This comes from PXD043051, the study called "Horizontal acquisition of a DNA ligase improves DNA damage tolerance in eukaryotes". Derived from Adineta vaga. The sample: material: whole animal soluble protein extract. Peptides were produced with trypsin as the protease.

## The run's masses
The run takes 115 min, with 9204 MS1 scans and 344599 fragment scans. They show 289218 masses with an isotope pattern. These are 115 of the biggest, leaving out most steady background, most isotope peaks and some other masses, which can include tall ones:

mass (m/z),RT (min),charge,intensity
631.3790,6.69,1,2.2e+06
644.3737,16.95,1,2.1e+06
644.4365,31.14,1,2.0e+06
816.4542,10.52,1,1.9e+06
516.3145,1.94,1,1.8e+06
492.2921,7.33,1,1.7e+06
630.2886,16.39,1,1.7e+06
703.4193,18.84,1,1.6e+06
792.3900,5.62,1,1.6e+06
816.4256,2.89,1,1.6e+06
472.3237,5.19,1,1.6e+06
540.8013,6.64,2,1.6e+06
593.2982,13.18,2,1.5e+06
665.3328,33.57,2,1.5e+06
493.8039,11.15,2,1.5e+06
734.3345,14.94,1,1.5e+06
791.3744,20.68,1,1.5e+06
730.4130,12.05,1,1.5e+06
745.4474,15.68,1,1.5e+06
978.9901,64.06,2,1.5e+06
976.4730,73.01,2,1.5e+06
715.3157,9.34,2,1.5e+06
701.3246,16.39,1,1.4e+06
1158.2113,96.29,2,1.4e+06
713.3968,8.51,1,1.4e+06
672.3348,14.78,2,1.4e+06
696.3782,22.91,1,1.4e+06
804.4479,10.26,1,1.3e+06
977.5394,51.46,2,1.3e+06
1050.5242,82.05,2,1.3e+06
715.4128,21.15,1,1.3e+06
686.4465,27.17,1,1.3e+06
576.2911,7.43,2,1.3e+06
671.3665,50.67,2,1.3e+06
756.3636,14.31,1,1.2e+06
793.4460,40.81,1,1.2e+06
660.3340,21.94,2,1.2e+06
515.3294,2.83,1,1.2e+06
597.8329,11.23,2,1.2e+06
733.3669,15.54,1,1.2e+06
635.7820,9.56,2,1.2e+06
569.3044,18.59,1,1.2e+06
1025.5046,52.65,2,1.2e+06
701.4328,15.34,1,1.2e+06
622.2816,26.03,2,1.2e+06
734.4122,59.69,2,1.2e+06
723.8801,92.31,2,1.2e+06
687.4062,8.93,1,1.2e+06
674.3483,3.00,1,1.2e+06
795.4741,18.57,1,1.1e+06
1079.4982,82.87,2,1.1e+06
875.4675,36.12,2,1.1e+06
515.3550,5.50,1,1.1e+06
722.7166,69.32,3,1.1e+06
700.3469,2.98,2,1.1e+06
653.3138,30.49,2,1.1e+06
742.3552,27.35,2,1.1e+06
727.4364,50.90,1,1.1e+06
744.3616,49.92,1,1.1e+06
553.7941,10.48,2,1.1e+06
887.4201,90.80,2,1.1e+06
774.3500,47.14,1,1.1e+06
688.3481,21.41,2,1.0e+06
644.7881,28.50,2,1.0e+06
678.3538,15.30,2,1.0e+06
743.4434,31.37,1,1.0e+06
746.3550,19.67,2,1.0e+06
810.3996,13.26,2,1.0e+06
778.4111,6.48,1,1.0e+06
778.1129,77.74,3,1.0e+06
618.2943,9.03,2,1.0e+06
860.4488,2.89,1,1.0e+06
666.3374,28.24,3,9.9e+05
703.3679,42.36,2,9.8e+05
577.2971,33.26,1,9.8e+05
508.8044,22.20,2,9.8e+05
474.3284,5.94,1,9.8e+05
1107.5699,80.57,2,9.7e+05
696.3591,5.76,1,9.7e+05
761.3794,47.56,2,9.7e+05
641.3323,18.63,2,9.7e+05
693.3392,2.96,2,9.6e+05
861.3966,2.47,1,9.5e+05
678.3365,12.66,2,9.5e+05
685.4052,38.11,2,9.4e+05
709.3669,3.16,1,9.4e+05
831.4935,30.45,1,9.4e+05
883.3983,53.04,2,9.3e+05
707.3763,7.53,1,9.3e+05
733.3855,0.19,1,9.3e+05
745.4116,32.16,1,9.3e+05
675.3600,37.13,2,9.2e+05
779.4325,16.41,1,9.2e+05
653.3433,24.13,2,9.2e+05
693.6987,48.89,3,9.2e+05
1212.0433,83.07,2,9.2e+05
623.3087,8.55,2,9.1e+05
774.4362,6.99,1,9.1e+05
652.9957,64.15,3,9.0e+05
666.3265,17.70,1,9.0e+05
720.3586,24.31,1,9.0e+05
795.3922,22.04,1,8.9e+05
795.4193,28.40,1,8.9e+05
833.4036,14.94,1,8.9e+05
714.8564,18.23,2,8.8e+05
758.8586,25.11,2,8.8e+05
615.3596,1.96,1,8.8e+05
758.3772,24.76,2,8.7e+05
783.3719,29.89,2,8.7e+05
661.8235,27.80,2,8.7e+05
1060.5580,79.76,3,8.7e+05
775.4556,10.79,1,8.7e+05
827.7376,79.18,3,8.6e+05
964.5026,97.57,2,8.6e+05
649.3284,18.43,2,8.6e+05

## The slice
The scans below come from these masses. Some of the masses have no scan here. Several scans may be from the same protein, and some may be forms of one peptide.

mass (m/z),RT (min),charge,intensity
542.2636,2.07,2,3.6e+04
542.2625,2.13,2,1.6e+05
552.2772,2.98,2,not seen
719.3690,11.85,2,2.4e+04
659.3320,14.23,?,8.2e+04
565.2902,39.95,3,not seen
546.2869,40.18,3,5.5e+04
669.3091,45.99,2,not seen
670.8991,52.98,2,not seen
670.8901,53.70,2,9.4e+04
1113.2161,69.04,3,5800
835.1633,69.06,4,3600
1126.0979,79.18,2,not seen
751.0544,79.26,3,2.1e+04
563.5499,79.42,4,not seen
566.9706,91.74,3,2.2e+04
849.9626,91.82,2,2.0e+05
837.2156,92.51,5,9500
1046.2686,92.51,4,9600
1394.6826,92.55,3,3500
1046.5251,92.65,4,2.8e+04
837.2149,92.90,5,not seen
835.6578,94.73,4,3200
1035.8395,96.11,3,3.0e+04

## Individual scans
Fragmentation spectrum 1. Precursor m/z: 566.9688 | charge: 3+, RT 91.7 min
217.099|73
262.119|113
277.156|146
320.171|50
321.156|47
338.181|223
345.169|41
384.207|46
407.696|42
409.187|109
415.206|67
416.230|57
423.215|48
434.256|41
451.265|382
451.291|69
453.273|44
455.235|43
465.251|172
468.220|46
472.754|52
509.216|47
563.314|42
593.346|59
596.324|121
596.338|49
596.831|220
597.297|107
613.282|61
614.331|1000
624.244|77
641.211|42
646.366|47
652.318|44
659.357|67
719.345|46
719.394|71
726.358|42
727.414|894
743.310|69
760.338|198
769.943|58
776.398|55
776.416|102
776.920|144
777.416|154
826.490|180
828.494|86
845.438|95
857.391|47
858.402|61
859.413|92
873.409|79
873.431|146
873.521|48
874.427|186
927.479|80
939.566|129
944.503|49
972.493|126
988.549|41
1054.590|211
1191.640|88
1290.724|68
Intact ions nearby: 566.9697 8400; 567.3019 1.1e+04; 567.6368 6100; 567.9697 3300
Explained peaks:
338.181	y2
451.265	y3
614.331	y4
727.414	y5
826.490	y6
939.566	y7
1054.590	y8
1191.640	y9
596.324	y9^2+
1290.724	y10
719.394	y11^2+
776.416	y12^2+
262.119	b2
409.187	b3
760.338	b6
873.431	b7
972.493	b8
320.171	y2-18
321.156	y2-17
597.297	y4-17
743.310	b6-17
944.503	a8
277.156	internal-LY
776.920	y12^2+ 13C
777.416	y12^2+ 13C2
Best match: FNFVHDLVLYLYR (99%)
Source protein: Clathrin heavy chain (IZO911_LOCUS37828, A0A818KBX3, Adineta steineri)

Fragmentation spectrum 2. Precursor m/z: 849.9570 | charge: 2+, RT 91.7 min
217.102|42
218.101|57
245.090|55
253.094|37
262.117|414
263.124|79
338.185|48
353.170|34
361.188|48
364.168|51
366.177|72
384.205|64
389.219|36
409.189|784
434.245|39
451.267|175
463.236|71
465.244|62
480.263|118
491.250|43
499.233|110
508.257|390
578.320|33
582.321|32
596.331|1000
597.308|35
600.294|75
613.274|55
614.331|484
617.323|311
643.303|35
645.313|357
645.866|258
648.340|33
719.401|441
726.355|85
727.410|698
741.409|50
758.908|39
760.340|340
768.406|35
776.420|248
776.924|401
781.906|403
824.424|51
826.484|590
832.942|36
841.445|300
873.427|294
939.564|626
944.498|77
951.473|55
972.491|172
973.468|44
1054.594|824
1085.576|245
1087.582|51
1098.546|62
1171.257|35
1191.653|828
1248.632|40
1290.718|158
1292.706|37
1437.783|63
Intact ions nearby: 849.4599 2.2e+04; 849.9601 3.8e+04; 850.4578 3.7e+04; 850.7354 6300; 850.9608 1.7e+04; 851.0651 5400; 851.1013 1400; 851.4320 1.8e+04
Same neutral mass as scan 1, at another charge and at about the same time. The peaks in common include that scan's y6, y7, y8, y9, y9^2+, y10, y11^2+ and y12^2+.
Explained peaks:
338.185	y2
451.267	y3
614.331	y4
727.410	y5
826.484	y6
939.564	y7
1054.594	y8
1191.653	y9
596.331	y9^2+
1290.718	y10
645.866	y10^2+
1437.783	y11
719.401	y11^2+
776.420	y12^2+
262.117	b2
409.189	b3
508.257	b4
645.313	b5
760.340	b6
873.427	b7
972.491	b8
1085.576	b9
1248.632	b10
434.245	y3-17
597.308	y4-17
245.090	b2-17
480.263	a4
617.323	a5
944.498	a8
841.445	parent-17^2+
253.094	internal-HD
361.188	internal-NFV
366.177	internal-HDL
384.205	internal-FVH
465.244	internal-VHDL
499.233	internal-FVHD
776.924	y12^2+ 13C
Best match: FNFVHDLVLYLYR (99%)
Source protein: Clathrin heavy chain (IZO911_LOCUS37828, A0A818KBX3, Adineta steineri)

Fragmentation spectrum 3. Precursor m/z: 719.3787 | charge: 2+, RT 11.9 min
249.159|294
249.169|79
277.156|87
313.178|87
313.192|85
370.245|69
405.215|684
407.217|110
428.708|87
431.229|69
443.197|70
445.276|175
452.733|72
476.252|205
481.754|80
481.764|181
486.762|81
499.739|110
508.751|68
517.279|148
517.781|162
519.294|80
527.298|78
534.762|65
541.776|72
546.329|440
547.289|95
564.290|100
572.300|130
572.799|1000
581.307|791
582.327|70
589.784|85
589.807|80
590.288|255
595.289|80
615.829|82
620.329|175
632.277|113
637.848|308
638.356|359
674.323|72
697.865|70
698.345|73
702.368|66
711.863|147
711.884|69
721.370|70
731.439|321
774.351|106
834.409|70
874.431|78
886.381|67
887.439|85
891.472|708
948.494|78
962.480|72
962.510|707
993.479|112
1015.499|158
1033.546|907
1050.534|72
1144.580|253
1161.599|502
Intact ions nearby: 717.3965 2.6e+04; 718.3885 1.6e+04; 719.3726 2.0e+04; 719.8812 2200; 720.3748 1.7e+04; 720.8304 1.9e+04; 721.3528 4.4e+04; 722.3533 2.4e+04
Explained peaks:
445.276	y4
546.329	y5
731.439	y6
891.472	y7
962.510	y8
481.754	y8^2+
1033.546	y9
517.279	y9^2+
1161.599	y10
581.307	y10^2+
637.848	y11^2+
277.156	b2
405.215	b3
476.252	b4
547.289	b5
993.479	b8
589.784	b10^2+
370.245	y3-18
1144.580	y10-17
572.300	y10-18^2+
572.799	y10-17^2+
874.431	b7-18
249.159	a2
519.294	a5
517.781	y9^2+ 13C
Best match: YIQAAC(+57.02)K(+57.02)TGQIK (90%)
Source protein: Clathrin heavy chain (IZO911_LOCUS37828, A0A818KBX3, Adineta steineri)

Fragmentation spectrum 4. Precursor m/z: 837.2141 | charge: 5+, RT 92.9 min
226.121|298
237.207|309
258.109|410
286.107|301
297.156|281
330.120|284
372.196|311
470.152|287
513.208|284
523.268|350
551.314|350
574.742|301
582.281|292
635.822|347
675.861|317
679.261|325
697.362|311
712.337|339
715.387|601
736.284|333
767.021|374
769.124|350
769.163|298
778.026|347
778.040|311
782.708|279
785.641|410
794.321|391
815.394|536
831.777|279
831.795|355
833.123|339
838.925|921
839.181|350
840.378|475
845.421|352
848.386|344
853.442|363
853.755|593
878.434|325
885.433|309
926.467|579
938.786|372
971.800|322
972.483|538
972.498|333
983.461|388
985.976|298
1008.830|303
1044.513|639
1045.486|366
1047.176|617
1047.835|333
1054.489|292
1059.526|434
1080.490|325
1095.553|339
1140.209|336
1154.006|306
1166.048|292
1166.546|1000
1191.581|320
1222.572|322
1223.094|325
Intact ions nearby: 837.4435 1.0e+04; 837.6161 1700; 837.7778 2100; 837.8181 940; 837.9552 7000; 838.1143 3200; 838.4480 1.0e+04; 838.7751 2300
Explained peaks:
1095.553	y9
1080.490	y17^2+
1166.048	y19^2+
1222.572	y20^2+
815.394	y20^3+
938.786	y24^3+
971.800	y25^3+
845.421	b7
1044.513	b9
697.362	b6-17
Best match: LLEMNLMQAPQVADAILGNNMFTHYDRPHIAQLC(+57.02)EK (60%)
Source protein: Clathrin heavy chain (IZO911_LOCUS37828, A0A818KBX3, Adineta steineri), if the peptide is right

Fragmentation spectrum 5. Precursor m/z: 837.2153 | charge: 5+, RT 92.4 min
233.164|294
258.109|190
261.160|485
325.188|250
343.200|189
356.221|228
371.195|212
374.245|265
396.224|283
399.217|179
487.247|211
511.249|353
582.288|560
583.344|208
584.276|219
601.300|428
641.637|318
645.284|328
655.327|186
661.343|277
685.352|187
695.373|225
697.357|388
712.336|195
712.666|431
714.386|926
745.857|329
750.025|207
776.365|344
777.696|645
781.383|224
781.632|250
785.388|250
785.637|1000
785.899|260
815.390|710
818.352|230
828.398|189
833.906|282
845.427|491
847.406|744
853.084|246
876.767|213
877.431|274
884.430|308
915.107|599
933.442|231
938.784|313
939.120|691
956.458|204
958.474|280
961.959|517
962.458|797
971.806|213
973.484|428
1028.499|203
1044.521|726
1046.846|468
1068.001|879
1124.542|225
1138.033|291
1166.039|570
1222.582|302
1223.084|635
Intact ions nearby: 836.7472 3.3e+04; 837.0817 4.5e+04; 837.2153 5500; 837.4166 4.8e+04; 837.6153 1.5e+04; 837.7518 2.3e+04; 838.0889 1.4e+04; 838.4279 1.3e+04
Explained peaks:
833.906	y13^2+
884.430	y14^2+
1166.039	y19^2+
777.696	y19^3+
1222.582	y20^2+
815.390	y20^3+
853.084	y21^3+
876.767	y22^3+
915.107	y23^3+
938.784	y24^3+
971.806	y25^3+
1046.846	y27^3+
356.221	b3
601.300	b5
714.386	b6
845.427	b7
973.484	b8
1044.521	b9
584.276	b5-17
697.357	b6-17
828.398	b7-17
956.458	b8-17
1124.542	b10-17
258.109	internal-ADA
325.188	internal-PQV
371.195	internal-ADAI
396.224	internal-APQV
511.249	internal-PQVAD
582.288	internal-PQVADA
939.120	y24^3+ 13C
1223.084	y20^2+ 13C
Best match: LLEMNLMQAPQVADAILGNNMFTHYDRPHIAQLC(+57.02)EK (90%)
Source protein: Clathrin heavy chain (IZO911_LOCUS37828, A0A818KBX3, Adineta steineri)

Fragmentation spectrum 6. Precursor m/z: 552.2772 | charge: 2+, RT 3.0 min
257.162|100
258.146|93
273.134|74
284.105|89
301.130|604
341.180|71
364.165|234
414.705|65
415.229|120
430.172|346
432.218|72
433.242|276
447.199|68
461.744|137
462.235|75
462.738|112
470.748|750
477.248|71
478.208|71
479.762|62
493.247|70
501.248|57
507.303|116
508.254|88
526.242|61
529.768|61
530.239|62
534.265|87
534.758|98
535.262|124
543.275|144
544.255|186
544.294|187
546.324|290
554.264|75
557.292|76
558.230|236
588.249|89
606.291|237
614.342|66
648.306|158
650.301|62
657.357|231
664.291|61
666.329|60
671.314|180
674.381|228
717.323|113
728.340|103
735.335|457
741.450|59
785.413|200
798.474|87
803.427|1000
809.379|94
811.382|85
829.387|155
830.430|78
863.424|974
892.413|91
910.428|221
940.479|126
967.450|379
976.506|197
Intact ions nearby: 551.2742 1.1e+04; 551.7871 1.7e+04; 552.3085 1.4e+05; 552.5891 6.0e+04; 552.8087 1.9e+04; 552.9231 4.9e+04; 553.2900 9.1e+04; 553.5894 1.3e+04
Explained peaks:
433.242	y4
546.324	y5
674.381	y6
803.427	y7
940.479	y8
470.748	y8^2+
301.130	b2
430.172	b3
558.230	b4
671.314	b5
728.340	b6
829.387	b7
257.162	y2-18
258.146	y2-17
415.229	y4-18
657.357	y6-17
785.413	y7-18
461.744	y8-18^2+
462.235	y8-17^2+
811.382	b7-18
273.134	a2
530.239	a4
543.275	parent-18^2+
508.254	internal-HEQL
Best match: YHEQLGTQK (99%)
Source protein: Clathrin heavy chain (IZO911_LOCUS37828, A0A818KBX3, Adineta steineri)

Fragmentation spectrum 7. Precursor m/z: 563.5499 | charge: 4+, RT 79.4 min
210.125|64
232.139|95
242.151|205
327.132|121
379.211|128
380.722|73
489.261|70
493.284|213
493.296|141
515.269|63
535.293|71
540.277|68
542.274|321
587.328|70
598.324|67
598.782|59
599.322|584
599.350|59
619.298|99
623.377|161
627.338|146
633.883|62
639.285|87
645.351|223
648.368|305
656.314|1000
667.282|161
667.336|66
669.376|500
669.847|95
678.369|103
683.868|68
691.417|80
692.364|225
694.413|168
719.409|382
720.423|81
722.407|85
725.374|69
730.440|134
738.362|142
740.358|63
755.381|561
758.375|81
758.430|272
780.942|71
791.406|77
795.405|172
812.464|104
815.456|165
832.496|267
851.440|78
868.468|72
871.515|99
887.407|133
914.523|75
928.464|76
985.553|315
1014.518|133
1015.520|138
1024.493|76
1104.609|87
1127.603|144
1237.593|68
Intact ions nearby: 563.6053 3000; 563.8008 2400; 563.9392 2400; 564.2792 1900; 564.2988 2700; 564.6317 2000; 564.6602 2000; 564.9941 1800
Explained peaks:
232.139	y2
379.211	y3
542.274	y4
656.314	y5
755.381	y6
868.468	y7
645.351	b6
758.430	b7
871.515	b8
985.553	b9
493.284	b9^2+
599.322	b11^2+
692.364	b12^2+
639.285	y5-17
738.362	y6-17
851.440	y7-17
795.405	y13-17^2+
627.338	b6-18
928.464	b16-17^2+
730.440	a7
327.132	internal-NPD
489.261	internal-HTHL
Best match: AVVHTHLLNPDWLVNYFGR (99%)
Source protein: Clathrin heavy chain (IZO911_LOCUS37828, A0A818KBX3, Adineta steineri)

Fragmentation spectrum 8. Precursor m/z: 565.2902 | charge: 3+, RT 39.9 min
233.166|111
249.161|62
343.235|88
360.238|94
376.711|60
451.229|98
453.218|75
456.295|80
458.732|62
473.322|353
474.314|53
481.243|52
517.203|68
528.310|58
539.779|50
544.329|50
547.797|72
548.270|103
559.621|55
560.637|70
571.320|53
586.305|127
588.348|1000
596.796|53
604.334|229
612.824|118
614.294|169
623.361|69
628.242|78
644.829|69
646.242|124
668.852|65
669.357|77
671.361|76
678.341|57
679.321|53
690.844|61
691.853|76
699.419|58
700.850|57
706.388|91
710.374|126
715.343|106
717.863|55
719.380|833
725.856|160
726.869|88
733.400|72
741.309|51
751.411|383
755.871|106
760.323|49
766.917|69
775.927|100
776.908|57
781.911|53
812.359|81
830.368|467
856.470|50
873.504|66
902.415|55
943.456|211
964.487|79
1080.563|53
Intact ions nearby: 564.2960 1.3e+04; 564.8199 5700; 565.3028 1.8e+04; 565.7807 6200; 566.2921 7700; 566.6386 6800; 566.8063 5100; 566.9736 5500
Explained peaks:
360.238	y2
473.322	y3
588.348	y4
751.411	y5
1080.563	y8
690.844	y10^2+
451.229	b4
614.294	b5
715.343	b6
830.368	b7
943.456	b8
456.295	y3-17
571.320	y4-17
733.400	y5-18
812.359	b7-18
559.621	parent-17^3+
517.203	internal-HYTD
Best match: ALEHYTDLYDIK(+57.02)R (75%)
Source protein: Clathrin heavy chain (IZO911_LOCUS37828, A0A818KBX3, Adineta steineri), if the peptide is right

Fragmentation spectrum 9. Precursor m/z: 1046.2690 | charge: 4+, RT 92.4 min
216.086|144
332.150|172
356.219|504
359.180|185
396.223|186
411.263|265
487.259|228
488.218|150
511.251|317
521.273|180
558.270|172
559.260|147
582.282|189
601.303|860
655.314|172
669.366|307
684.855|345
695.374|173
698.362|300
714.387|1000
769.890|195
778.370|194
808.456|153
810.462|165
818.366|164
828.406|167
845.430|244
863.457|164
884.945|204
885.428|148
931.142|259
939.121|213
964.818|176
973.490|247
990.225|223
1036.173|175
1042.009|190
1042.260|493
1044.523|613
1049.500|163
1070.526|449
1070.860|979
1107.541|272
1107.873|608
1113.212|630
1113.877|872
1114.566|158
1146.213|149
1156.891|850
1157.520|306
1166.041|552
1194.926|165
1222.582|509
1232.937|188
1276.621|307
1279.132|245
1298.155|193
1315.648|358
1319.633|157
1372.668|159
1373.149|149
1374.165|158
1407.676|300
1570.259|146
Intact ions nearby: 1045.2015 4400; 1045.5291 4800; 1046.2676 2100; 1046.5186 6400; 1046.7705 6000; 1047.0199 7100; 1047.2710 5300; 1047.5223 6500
The same neutral mass as scan 5, in a different charge state and at about the same time. Recurring here: scan 5's b3, b5, b6, b7, b8, b9, y19^2+ and y20^2+.
Explained peaks:
1166.041	y19^2+
1222.582	y20^2+
1279.132	y21^2+
1407.676	y24^2+
1070.526	y28^3+
1113.212	y29^3+
1156.891	y30^3+
356.219	b3
487.259	b4
601.303	b5
714.387	b6
845.430	b7
973.490	b8
1044.523	b9
1107.873	b29^3+
1157.520	y19-17^2+
828.406	b7-17
1042.009	parent-17^4+
396.223	internal-APQV
488.218	internal-LEMN
511.251	internal-PQVAD
1042.260	parent-17^4+ 13C
1070.860	y28^3+ 13C
Best match: LLEMNLMQAPQVADAILGNNMFTHYDRPHIAQLC(+57.02)EK (90%)
Source protein: Clathrin heavy chain (IZO911_LOCUS37828, A0A818KBX3, Adineta steineri)

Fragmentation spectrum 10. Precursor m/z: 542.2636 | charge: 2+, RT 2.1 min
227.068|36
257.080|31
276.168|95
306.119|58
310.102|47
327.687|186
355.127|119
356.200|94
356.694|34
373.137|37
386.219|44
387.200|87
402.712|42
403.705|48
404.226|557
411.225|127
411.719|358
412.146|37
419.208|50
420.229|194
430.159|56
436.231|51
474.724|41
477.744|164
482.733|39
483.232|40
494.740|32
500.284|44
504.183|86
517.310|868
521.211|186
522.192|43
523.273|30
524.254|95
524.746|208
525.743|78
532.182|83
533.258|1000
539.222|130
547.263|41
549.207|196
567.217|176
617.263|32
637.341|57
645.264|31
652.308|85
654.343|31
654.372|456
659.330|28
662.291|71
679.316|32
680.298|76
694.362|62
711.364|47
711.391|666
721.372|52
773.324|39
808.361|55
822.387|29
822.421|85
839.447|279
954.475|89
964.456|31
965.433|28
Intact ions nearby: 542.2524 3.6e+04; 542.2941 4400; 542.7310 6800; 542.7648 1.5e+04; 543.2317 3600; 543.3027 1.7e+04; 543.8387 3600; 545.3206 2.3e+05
Explained peaks:
276.168	y2
404.226	y3
517.310	y4
654.372	y5
327.687	y5^2+
711.391	y6
356.200	y6^2+
839.447	y7
420.229	y7^2+
954.475	y8
477.744	y8^2+
373.137	b3
430.159	b4
567.217	b5
680.298	b6
808.361	b7
386.219	y3-18
387.200	y3-17
500.284	y4-17
637.341	y5-17
694.362	y6-17
822.421	y7-17
411.225	y7-18^2+
411.719	y7-17^2+
227.068	b2-18
355.127	b3-18
412.146	b4-18
549.207	b5-18
662.291	b6-18
539.222	a5
652.308	a6
533.258	parent-18^2+
436.231	internal-QGHL
Best match: EDQGHLQTR (99%)
Source protein: Clathrin heavy chain (IZO911_LOCUS37828, A0A818KBX3, Adineta steineri)

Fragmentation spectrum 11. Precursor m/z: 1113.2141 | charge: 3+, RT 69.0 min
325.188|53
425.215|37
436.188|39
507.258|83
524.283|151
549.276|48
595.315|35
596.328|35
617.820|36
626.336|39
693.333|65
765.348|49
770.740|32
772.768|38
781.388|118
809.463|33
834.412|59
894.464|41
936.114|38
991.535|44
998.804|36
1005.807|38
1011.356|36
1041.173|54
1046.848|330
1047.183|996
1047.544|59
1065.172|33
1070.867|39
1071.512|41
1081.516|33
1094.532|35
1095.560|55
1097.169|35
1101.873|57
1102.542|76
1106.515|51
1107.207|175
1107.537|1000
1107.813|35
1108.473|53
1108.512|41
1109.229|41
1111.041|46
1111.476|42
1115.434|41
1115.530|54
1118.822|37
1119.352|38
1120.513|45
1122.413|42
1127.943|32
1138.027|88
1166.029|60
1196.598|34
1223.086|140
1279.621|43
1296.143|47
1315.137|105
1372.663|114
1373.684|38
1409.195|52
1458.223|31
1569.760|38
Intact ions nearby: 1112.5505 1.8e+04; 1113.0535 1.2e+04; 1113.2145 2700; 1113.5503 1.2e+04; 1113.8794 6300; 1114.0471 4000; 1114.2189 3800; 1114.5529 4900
Explained peaks:
436.188	y3
549.276	y4
1095.560	y9
626.336	y10^2+
1166.029	y19^2+
1569.760	y27^2+
1046.848	y27^3+
425.215	b4
524.283	b5
595.315	b6
781.388	b8
894.464	b9
617.820	y10-17^2+
1071.512	y17-18^2+
507.258	b5-17
693.333	b7-17
1047.544	b11-17
1107.207	parent-18^3+
1107.537	parent-17^3+
325.188	internal-PQV
1047.183	y27^3+ 13C
Best match: QAPQVADAILGNNMFTHYDRPHIAQLC(+57.02)EK (90%)
Source protein: Clathrin heavy chain (IZO911_LOCUS37828, A0A818KBX3, Adineta steineri)

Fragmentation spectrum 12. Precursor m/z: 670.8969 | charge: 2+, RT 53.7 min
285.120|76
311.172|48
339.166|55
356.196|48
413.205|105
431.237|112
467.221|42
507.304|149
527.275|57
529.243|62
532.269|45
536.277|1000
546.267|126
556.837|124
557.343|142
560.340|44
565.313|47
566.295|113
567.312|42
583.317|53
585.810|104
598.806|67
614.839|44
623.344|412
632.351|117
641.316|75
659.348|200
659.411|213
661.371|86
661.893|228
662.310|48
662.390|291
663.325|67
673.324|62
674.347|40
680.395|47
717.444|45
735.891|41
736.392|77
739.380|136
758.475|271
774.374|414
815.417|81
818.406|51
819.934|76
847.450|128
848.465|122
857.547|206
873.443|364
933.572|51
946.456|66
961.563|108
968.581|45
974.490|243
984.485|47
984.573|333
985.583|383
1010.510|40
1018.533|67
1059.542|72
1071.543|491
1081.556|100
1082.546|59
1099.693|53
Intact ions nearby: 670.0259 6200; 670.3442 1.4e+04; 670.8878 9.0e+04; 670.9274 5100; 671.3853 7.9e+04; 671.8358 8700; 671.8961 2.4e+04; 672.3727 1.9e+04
Explained peaks:
560.340	y5
659.411	y6
758.475	y7
857.547	y8
356.196	b3
583.317	b5
968.581	y9-17
339.166	b3-17
467.221	b4-17
565.313	b5-18
566.295	b5-17
661.893	parent-18^2+
662.390	parent-17^2+
Best match: QNLQVVVQIATK (90%)
Source protein: Clathrin heavy chain (IZO911_LOCUS37828, A0A818KBX3, Adineta steineri)
Further peaks fit a co-eluting peptide: TC(+57.02)AYWLQC(+57.02)IK (2+), giving y5 661.371, y6 847.450, y7 1010.510, y8 1081.556

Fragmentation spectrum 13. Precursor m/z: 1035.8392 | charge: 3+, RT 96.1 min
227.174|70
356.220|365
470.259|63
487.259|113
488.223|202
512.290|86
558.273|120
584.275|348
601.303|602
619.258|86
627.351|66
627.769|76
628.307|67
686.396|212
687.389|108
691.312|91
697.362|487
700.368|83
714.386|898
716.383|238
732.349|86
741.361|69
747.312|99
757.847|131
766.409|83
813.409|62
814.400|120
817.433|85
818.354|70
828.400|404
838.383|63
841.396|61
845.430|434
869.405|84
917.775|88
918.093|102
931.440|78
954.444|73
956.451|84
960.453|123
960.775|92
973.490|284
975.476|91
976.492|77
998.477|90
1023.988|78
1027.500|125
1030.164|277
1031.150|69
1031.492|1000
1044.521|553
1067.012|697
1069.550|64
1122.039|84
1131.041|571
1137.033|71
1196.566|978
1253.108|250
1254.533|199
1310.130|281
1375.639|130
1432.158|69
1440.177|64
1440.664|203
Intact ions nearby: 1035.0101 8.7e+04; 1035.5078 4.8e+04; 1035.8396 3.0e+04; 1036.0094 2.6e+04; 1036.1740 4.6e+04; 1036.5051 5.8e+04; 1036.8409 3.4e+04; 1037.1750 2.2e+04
Compared with scan 5, the neutral mass is about 1076.54 Da lighter. Recurring here: scan 5's b3, b5, b6, b7, b8 and b9. Shifted by that mass, divided by the ion's charge: that scan's y19^2+ to 627.769 (y10^2+ here).
Explained peaks:
691.312	y5
838.383	y6
1254.533	y10
627.769	y10^2+
869.405	y15^2+
1031.492	y18^2+
1067.012	y19^2+
1131.041	y20^2+
1196.566	y21^2+
1253.108	y22^2+
1310.130	y23^2+
1375.639	y24^2+
1440.177	y25^2+
960.453	y25^3+
227.174	b2
356.220	b3
487.259	b4
601.303	b5
714.386	b6
845.430	b7
973.490	b8
1044.521	b9
619.258	y10-17^2+
732.349	y12-17^2+
1122.039	y20-18^2+
584.275	b5-17
697.362	b6-17
828.400	b7-17
956.451	b8-17
1027.500	b9-17
817.433	a7
1030.164	parent-17^3+
Best match: LLEMNLMQAPQVADAILGNNMFTHYDR (90%)
Source protein: Clathrin heavy chain (IZO911_LOCUS37828, A0A818KBX3, Adineta steineri)

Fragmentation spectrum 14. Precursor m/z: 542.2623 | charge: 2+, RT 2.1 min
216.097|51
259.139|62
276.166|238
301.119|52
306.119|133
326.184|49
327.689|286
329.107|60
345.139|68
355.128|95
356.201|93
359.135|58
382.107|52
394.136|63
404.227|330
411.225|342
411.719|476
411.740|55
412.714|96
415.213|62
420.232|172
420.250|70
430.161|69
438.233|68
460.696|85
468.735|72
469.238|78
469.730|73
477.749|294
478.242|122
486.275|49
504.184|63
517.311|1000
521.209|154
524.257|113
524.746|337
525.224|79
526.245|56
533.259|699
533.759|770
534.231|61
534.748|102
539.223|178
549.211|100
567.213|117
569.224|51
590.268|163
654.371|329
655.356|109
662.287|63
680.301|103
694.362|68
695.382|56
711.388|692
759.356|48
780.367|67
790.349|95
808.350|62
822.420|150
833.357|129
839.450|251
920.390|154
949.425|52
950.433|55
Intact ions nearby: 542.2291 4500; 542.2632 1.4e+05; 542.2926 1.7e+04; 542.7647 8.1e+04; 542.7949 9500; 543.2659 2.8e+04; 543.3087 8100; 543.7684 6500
The same precursor as scan 10 and at about the same time. The peaks in common include scan 10's y4, y5, y5^2+, y6, y6^2+, y7, y7^2+ and y8^2+.
Explained peaks:
276.166	y2
404.227	y3
517.311	y4
654.371	y5
327.689	y5^2+
711.388	y6
356.201	y6^2+
839.450	y7
420.232	y7^2+
477.749	y8^2+
430.161	b4
567.213	b5
680.301	b6
808.350	b7
259.139	y2-17
694.362	y6-17
822.420	y7-17
411.225	y7-18^2+
411.719	y7-17^2+
468.735	y8-18^2+
355.128	b3-18
549.211	b5-18
662.287	b6-18
790.349	b7-18
345.139	a3
539.223	a5
780.367	a7
533.259	parent-18^2+
533.759	parent-17^2+
469.238	y8-18^2+ 13C
Best match: EDQGHLQTR (99%)
Source protein: Clathrin heavy chain (IZO911_LOCUS37828, A0A818KBX3, Adineta steineri)

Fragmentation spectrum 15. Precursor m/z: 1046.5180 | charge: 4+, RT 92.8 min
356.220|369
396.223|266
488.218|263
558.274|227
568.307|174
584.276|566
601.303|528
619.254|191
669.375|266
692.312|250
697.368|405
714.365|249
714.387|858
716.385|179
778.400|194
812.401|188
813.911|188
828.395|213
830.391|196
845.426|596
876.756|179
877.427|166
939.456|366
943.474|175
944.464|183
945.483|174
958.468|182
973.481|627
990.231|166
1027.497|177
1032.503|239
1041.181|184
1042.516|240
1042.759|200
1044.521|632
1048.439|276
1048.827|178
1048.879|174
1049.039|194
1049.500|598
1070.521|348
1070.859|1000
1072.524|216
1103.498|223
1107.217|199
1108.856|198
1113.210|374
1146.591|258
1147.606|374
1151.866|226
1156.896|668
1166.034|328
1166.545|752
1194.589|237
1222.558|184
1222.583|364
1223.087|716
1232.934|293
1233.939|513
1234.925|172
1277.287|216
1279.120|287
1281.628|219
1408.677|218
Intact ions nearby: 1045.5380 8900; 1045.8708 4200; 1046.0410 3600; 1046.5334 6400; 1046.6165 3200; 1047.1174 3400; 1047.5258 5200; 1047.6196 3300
Explained peaks:
1166.034	y19^2+
1222.583	y20^2+
1279.120	y21^2+
876.756	y22^3+
1070.521	y28^3+
1113.210	y29^3+
1156.896	y30^3+
1194.589	y31^3+
356.220	b3
601.303	b5
714.387	b6
845.426	b7
973.481	b8
1044.521	b9
1408.677	b25^2+
584.276	b5-17
697.368	b6-17
828.395	b7-17
1027.497	b9-17
945.483	a8
396.223	internal-APQV
488.218	internal-LEMN
1070.859	y28^3+ 13C
1166.545	y19^2+ 13C
1223.087	y20^2+ 13C
Best match: LLEMNLMQAPQVADAILGNNMFTHYDRPHIAQLC(+57.02)EK picked at isotope +1 (65%) / LLEMNLMQAPQVADAILGNNMFTHYDRPHIAQ(+0.98)LC(+57.02)EK (15%)
Source protein: Clathrin heavy chain (IZO911_LOCUS37828, A0A818KBX3, Adineta steineri), if the peptide is right

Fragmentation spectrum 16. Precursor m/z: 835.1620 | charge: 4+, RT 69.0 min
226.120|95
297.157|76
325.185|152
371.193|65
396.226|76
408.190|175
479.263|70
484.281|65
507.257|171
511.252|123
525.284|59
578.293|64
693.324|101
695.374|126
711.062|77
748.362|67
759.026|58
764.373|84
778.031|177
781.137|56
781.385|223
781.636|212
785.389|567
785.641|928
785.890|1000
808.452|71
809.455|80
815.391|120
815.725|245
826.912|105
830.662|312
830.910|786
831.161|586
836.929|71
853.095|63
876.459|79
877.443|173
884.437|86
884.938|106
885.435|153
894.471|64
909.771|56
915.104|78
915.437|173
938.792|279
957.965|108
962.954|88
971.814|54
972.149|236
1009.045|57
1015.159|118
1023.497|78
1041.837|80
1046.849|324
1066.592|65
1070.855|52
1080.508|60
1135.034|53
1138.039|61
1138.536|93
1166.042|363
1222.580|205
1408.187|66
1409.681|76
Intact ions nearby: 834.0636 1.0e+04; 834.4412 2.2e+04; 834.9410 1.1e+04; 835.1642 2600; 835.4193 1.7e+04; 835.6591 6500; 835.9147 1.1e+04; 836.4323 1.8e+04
The same neutral mass as scan 11, at another charge and at about the same time. Shared peaks include that scan's b8, b9, y19^2+ and y27^3+.
Explained peaks:
748.362	y6
884.437	y14^2+
957.965	y15^2+
1023.497	y16^2+
1080.508	y17^2+
1166.042	y19^2+
1222.580	y20^2+
815.391	y20^3+
853.095	y21^3+
915.104	y23^3+
938.792	y24^3+
971.814	y25^3+
1046.849	y27^3+
785.389	y27^4+
297.157	b3
781.385	b8
894.471	b9
408.190	b4-17
507.257	b5-17
578.293	b6-17
693.324	b7-17
876.459	b9-18
877.443	b9-17
830.662	parent-18^4+
830.910	parent-17^4+
325.185	internal-PQV
371.193	internal-ADAI
396.226	internal-APQV
511.252	internal-PQVAD
785.641	y27^4+ 13C
785.890	y27^4+ 13C2
815.725	y20^3+ 13C
831.161	parent-17^4+ 13C
884.938	y14^2+ 13C
885.435	y14^2+ 13C2
915.437	y23^3+ 13C
Best match: QAPQVADAILGNNMFTHYDRPHIAQLC(+57.02)EK (90%)
Source protein: Clathrin heavy chain (IZO911_LOCUS37828, A0A818KBX3, Adineta steineri)

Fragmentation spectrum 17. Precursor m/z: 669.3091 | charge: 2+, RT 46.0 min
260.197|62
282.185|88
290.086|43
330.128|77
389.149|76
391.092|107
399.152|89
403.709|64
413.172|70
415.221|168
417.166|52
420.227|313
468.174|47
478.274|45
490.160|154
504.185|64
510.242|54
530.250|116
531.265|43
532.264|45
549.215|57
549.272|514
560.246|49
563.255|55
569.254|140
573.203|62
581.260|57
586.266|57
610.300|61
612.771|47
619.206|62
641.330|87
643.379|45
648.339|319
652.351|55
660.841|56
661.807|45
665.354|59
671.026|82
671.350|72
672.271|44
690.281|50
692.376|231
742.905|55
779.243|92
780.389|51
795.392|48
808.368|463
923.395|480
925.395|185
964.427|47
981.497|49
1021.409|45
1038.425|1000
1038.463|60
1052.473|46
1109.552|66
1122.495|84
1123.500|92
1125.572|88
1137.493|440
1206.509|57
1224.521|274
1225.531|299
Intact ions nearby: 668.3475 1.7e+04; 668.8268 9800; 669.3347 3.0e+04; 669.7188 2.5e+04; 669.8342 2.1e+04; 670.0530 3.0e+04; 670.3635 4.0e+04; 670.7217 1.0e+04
Explained peaks:
260.197	y2
420.227	y3
549.272	y4
648.339	y5
808.368	y6
923.395	y7
1038.425	y8
1137.493	y9
569.254	y9^2+
1224.521	y10
612.771	y10^2+
415.221	b4
530.250	b5
690.281	b6
531.265	y4-18
1021.409	y8-17
560.246	y9-18^2+
1206.509	y10-18
282.185	b3-18
672.271	b6-18
330.128	internal-VDD
389.149	internal-C(+57.02)VE
391.092	internal-DDC(+57.02)
490.160	internal-VDDC(+57.02)
1225.531	y10 13C
Best match: LSVDDC(+57.02)VEC(+57.02)LK (99%)
Source protein: Clathrin heavy chain (IZO911_LOCUS37828, A0A818KBX3, Adineta steineri)

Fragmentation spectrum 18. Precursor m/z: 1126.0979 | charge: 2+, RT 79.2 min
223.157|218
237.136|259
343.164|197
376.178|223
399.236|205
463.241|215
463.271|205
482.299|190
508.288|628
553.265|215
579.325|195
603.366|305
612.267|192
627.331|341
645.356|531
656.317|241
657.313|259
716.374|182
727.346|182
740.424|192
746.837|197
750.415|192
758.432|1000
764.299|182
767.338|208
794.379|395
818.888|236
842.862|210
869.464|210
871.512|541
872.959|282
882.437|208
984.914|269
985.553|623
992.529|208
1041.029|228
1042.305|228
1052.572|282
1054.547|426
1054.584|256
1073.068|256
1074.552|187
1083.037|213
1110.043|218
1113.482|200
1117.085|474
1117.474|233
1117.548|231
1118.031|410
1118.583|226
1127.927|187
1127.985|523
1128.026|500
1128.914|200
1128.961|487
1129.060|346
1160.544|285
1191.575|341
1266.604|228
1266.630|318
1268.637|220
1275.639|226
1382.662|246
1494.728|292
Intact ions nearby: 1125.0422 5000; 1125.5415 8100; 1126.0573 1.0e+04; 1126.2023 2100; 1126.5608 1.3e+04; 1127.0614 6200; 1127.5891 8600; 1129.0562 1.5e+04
The same neutral mass as scan 7, in a different charge state and at about the same time. Shared peaks include that scan's b6, b7, b8, b9 and y5.
Explained peaks:
656.317	y5
1054.547	y8
1266.630	y10
1041.029	y17^2+
508.288	b5
645.356	b6
758.432	b7
871.512	b8
985.553	b9
627.331	b6-18
740.424	b7-18
1117.085	parent-18^2+
399.236	internal-WLV
Best match: AVVHTHLLNPDWLVNYFGR (90%)
Source protein: Clathrin heavy chain (IZO911_LOCUS37828, A0A818KBX3, Adineta steineri)

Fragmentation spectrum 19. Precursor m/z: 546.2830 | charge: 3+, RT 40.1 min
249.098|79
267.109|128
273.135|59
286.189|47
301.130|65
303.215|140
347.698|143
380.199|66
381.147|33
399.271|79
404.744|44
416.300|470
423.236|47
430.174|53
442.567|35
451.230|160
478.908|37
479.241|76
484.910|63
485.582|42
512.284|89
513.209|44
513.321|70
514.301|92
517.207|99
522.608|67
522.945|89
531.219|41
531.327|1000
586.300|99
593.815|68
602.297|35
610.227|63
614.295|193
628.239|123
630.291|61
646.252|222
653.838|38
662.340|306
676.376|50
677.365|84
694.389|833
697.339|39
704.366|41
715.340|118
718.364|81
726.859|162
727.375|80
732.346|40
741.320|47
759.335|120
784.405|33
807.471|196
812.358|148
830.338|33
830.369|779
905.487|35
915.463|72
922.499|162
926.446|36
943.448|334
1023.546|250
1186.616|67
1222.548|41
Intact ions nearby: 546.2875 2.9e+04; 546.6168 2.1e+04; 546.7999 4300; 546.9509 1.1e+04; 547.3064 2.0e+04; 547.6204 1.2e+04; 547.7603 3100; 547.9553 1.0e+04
Explained peaks:
303.215	y2
416.300	y3
531.327	y4
694.389	y5
347.698	y5^2+
807.471	y6
922.499	y7
1023.546	y8
512.284	y8^2+
1186.616	y9
593.815	y9^2+
662.340	y10^2+
726.859	y11^2+
484.910	y11^3+
522.608	y12^3+
451.230	b4
614.295	b5
715.340	b6
830.369	b7
943.448	b8
286.189	y2-17
399.271	y3-17
513.321	y4-18
514.301	y4-17
676.376	y5-18
677.365	y5-17
905.487	y7-17
697.339	b6-18
812.358	b7-18
423.236	a4
586.300	a5
915.463	a8
249.098	internal-EH-18
267.109	internal-EH
273.135	internal-HY-28
301.130	internal-HY
430.174	internal-EHY
517.207	internal-HYTD
531.219	internal-EHYT
522.945	y12^3+ 13C
Best match: ALEHYTDLYDIKR (99%)
Source protein: Clathrin heavy chain (IZO911_LOCUS37828, A0A818KBX3, Adineta steineri)

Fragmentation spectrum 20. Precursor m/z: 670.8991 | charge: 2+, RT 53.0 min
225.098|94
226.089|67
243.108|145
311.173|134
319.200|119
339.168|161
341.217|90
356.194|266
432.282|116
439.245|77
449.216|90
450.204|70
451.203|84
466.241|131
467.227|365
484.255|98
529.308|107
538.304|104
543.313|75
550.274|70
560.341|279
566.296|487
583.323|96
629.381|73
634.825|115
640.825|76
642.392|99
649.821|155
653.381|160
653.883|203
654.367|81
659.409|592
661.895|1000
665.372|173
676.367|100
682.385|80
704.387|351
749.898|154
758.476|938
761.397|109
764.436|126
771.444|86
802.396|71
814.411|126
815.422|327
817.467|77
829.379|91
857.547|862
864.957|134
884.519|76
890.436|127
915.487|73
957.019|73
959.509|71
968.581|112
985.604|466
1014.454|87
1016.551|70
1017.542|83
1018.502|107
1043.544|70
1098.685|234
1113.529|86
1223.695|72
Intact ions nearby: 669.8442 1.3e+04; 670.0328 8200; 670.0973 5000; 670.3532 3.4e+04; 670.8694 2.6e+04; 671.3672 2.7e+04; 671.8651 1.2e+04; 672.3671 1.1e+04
The same precursor as scan 12. Recurring here: scan 12's b3, b5, y5, y6, y7 and y8.
Explained peaks:
319.200	y3
432.282	y4
560.341	y5
659.409	y6
758.476	y7
857.547	y8
985.604	y9
1098.685	y10
243.108	b2
356.194	b3
484.255	b4
583.323	b5
682.385	b6
543.313	y5-17
642.392	y6-17
968.581	y9-17
225.098	b2-18
339.168	b3-17
466.241	b4-18
467.227	b4-17
566.296	b5-17
764.436	b7-17
661.895	parent-18^2+
341.217	internal-LQV
Best match: QNLQVVVQIATK (99%)
Source protein: Clathrin heavy chain (IZO911_LOCUS37828, A0A818KBX3, Adineta steineri)

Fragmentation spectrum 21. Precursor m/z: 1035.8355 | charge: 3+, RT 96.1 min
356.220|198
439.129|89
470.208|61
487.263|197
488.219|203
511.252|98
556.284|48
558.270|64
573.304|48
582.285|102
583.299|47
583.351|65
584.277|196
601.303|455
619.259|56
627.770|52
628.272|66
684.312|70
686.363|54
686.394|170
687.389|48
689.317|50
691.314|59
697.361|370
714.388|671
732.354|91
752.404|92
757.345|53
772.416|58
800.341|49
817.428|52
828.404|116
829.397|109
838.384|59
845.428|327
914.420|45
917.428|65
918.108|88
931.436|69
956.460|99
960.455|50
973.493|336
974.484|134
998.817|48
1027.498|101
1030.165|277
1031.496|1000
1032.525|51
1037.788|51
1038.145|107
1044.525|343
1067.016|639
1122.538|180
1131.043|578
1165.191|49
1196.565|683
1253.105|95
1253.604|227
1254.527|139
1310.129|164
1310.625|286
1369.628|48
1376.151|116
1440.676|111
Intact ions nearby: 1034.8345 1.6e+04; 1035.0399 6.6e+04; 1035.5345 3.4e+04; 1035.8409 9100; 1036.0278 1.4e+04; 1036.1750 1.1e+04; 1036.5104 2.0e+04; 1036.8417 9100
Same precursor as scan 13 and at about the same time. The peaks in common include scan 13's y10^2+, y18^2+, y19^2+, y20^2+, y21^2+, y22^2+, y23^2+ and y25^3+.
Explained peaks:
691.314	y5
838.384	y6
1254.527	y10
627.770	y10^2+
684.312	y11^2+
1031.496	y18^2+
1067.016	y19^2+
1131.043	y20^2+
1196.565	y21^2+
1253.105	y22^2+
1310.129	y23^2+
960.455	y25^3+
356.220	b3
487.263	b4
601.303	b5
714.388	b6
845.428	b7
973.493	b8
1044.525	b9
619.259	y10-17^2+
1122.538	y20-17^2+
584.277	b5-17
697.361	b6-17
828.404	b7-17
956.460	b8-17
1027.498	b9-17
573.304	a5
686.394	a6
817.428	a7
1030.165	parent-17^3+
488.219	internal-LEMN
511.252	internal-PQVAD
628.272	y10^2+ 13C
1253.604	y22^2+ 13C
1310.625	y23^2+ 13C
Best match: LLEMNLMQAPQVADAILGNNMFTHYDR (90%)
Source protein: Clathrin heavy chain (IZO911_LOCUS37828, A0A818KBX3, Adineta steineri)

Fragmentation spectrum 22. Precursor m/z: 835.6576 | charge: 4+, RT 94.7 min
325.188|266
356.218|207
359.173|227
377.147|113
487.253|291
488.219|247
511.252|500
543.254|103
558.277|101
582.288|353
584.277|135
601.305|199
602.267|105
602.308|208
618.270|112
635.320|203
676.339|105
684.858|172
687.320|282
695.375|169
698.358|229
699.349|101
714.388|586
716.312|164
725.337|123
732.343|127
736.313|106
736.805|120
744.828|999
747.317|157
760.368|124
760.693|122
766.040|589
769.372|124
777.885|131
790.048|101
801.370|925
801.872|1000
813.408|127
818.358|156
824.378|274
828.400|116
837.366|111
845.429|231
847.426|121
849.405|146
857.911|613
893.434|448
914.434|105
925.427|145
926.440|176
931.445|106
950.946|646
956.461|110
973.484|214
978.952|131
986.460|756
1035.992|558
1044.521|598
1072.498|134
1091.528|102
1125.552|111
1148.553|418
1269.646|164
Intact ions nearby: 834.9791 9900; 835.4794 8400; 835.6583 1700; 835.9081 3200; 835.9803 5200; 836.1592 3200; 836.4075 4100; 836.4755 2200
Relative to scan 13, this peptide measures about 234.11 Da heavier. Shared peaks include scan 13's b3, b4, b5, b6, b7, b8 and b9. Moved by the same mass, divided by the ion's charge: that scan's y5 to 925.427 (y7 here), y6 to 1072.498 (y8 here), y10^2+ to 744.828 (y12^2+ here), y15^2+ to 986.460 (y17^2+ here), y18^2+ to 1148.553 (y20^2+ here).
Explained peaks:
687.320	y5
824.378	y6
925.427	y7
1072.498	y8
602.267	y9^2+
716.312	y11^2+
744.828	y12^2+
801.370	y13^2+
857.911	y14^2+
893.434	y15^2+
950.946	y16^2+
986.460	y17^2+
1035.992	y18^2+
1148.553	y20^2+
766.040	y20^3+
356.218	b3
487.253	b4
601.305	b5
714.388	b6
845.429	b7
973.484	b8
1044.521	b9
1269.646	b11
736.313	y12-17^2+
849.405	y14-17^2+
1091.528	y19-17^2+
584.277	b5-17
828.400	b7-17
956.461	b8-17
325.188	internal-PQV
359.173	internal-MNL
488.219	internal-LEMN
511.252	internal-PQVAD
582.288	internal-PQVADA
801.872	y13^2+ 13C
Best match: LLEMNLMQAPQVADAILGNNMFTHYDRPH (99%)
Source protein: Clathrin heavy chain (IZO911_LOCUS37828, A0A818KBX3, Adineta steineri)

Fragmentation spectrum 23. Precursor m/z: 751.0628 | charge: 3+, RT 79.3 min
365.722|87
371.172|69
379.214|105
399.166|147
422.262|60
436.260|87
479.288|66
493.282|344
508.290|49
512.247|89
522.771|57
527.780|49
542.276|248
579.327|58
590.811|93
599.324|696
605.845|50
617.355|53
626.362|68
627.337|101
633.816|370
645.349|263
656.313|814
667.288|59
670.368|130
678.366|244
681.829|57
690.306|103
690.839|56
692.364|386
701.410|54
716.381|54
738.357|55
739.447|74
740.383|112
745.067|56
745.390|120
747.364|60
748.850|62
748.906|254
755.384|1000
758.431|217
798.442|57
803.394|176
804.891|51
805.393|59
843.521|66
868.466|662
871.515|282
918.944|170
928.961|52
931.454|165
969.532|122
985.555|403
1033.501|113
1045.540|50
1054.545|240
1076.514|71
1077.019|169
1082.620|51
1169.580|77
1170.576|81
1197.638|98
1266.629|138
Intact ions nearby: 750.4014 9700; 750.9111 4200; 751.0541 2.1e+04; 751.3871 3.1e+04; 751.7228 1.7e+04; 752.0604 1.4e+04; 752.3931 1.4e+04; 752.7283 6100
Same neutral mass as scan 7, at another charge and at about the same time. Shared peaks include scan 7's b9^2+, b11^2+, b12^2+, y3, y4, y5, y6 and y7.
Explained peaks:
379.214	y3
542.276	y4
656.313	y5
755.384	y6
868.466	y7
1054.545	y8
527.780	y8^2+
1169.580	y9
1266.629	y10
633.816	y10^2+
690.839	y11^2+
508.290	b5
645.349	b6
758.431	b7
871.515	b8
436.260	b8^2+
985.555	b9
493.282	b9^2+
1082.620	b10
1197.638	b11
599.324	b11^2+
692.364	b12^2+
748.906	b13^2+
798.442	b14^2+
738.357	y6-17
681.829	y11-18^2+
627.337	b6-18
590.811	b11-17^2+
740.383	b13-17^2+
617.355	a6
843.521	a8
745.067	parent-18^3+
745.390	parent-17^3+
399.166	internal-PDW
512.247	internal-PDWL
1170.576	y9 13C
Best match: AVVHTHLLNPDWLVNYFGR (99%)
Source protein: Clathrin heavy chain (IZO911_LOCUS37828, A0A818KBX3, Adineta steineri)

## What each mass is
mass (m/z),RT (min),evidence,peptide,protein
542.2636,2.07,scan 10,EDQGHLQTR,Clathrin heavy chain (A0A818KBX3)
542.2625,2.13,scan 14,EDQGHLQTR,Clathrin heavy chain (A0A818KBX3)
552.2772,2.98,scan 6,YHEQLGTQK,Clathrin heavy chain (A0A818KBX3)
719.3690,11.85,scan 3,YIQAAC(+57.02)K(+57.02)TGQIK,Clathrin heavy chain (A0A818KBX3)
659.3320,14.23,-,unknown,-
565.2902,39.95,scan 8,ALEHYTDLYDIK(+57.02)R (uncertain),"Clathrin heavy chain (A0A818KBX3), if the peptide is right"
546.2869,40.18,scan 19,ALEHYTDLYDIKR,Clathrin heavy chain (A0A818KBX3)
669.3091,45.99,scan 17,LSVDDC(+57.02)VEC(+57.02)LK,Clathrin heavy chain (A0A818KBX3)
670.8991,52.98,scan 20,QNLQVVVQIATK,Clathrin heavy chain (A0A818KBX3)
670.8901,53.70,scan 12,QNLQVVVQIATK,Clathrin heavy chain (A0A818KBX3)
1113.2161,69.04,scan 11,QAPQVADAILGNNMFTHYDRPHIAQLC(+57.02)EK,Clathrin heavy chain (A0A818KBX3)
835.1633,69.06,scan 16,QAPQVADAILGNNMFTHYDRPHIAQLC(+57.02)EK,Clathrin heavy chain (A0A818KBX3)
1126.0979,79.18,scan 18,AVVHTHLLNPDWLVNYFGR,Clathrin heavy chain (A0A818KBX3)
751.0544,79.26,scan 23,AVVHTHLLNPDWLVNYFGR,Clathrin heavy chain (A0A818KBX3)
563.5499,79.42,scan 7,AVVHTHLLNPDWLVNYFGR,Clathrin heavy chain (A0A818KBX3)
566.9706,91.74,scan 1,FNFVHDLVLYLYR,Clathrin heavy chain (A0A818KBX3)
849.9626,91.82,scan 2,FNFVHDLVLYLYR,Clathrin heavy chain (A0A818KBX3)
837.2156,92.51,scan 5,LLEMNLMQAPQVADAILGNNMFTHYDRPHIAQLC(+57.02)EK,Clathrin heavy chain (A0A818KBX3)
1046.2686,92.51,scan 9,LLEMNLMQAPQVADAILGNNMFTHYDRPHIAQLC(+57.02)EK,Clathrin heavy chain (A0A818KBX3)
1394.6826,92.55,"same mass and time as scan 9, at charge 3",LLEMNLMQAPQVADAILGNNMFTHYDRPHIAQLC(+57.02)EK,Clathrin heavy chain (A0A818KBX3)
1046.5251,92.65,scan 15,LLEMNLMQAPQVADAILGNNMFTHYDRPHIAQLC(+57.02)EK picked at isotope +1 (uncertain),"Clathrin heavy chain (A0A818KBX3), if the peptide is right"
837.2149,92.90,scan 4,LLEMNLMQAPQVADAILGNNMFTHYDRPHIAQLC(+57.02)EK (uncertain),"Clathrin heavy chain (A0A818KBX3), if the peptide is right"
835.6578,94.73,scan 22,LLEMNLMQAPQVADAILGNNMFTHYDRPH,Clathrin heavy chain (A0A818KBX3)
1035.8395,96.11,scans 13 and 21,LLEMNLMQAPQVADAILGNNMFTHYDR,Clathrin heavy chain (A0A818KBX3)

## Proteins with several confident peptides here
- Scans 1, 2, 3, 5, 6, 7, 9, 10, 11, 12, 13, 14, 16, 17, 18, 19, 20, 21, 22 and 23: 12 peptides of Clathrin heavy chain (IZO911_LOCUS37828, A0A818KBX3, Adineta steineri). These scans cover residues 575-619, 626-668, 677-697, 731-742 and 781-793 of its 1672 residues. Scans 4, 8 and 15 may belong here too.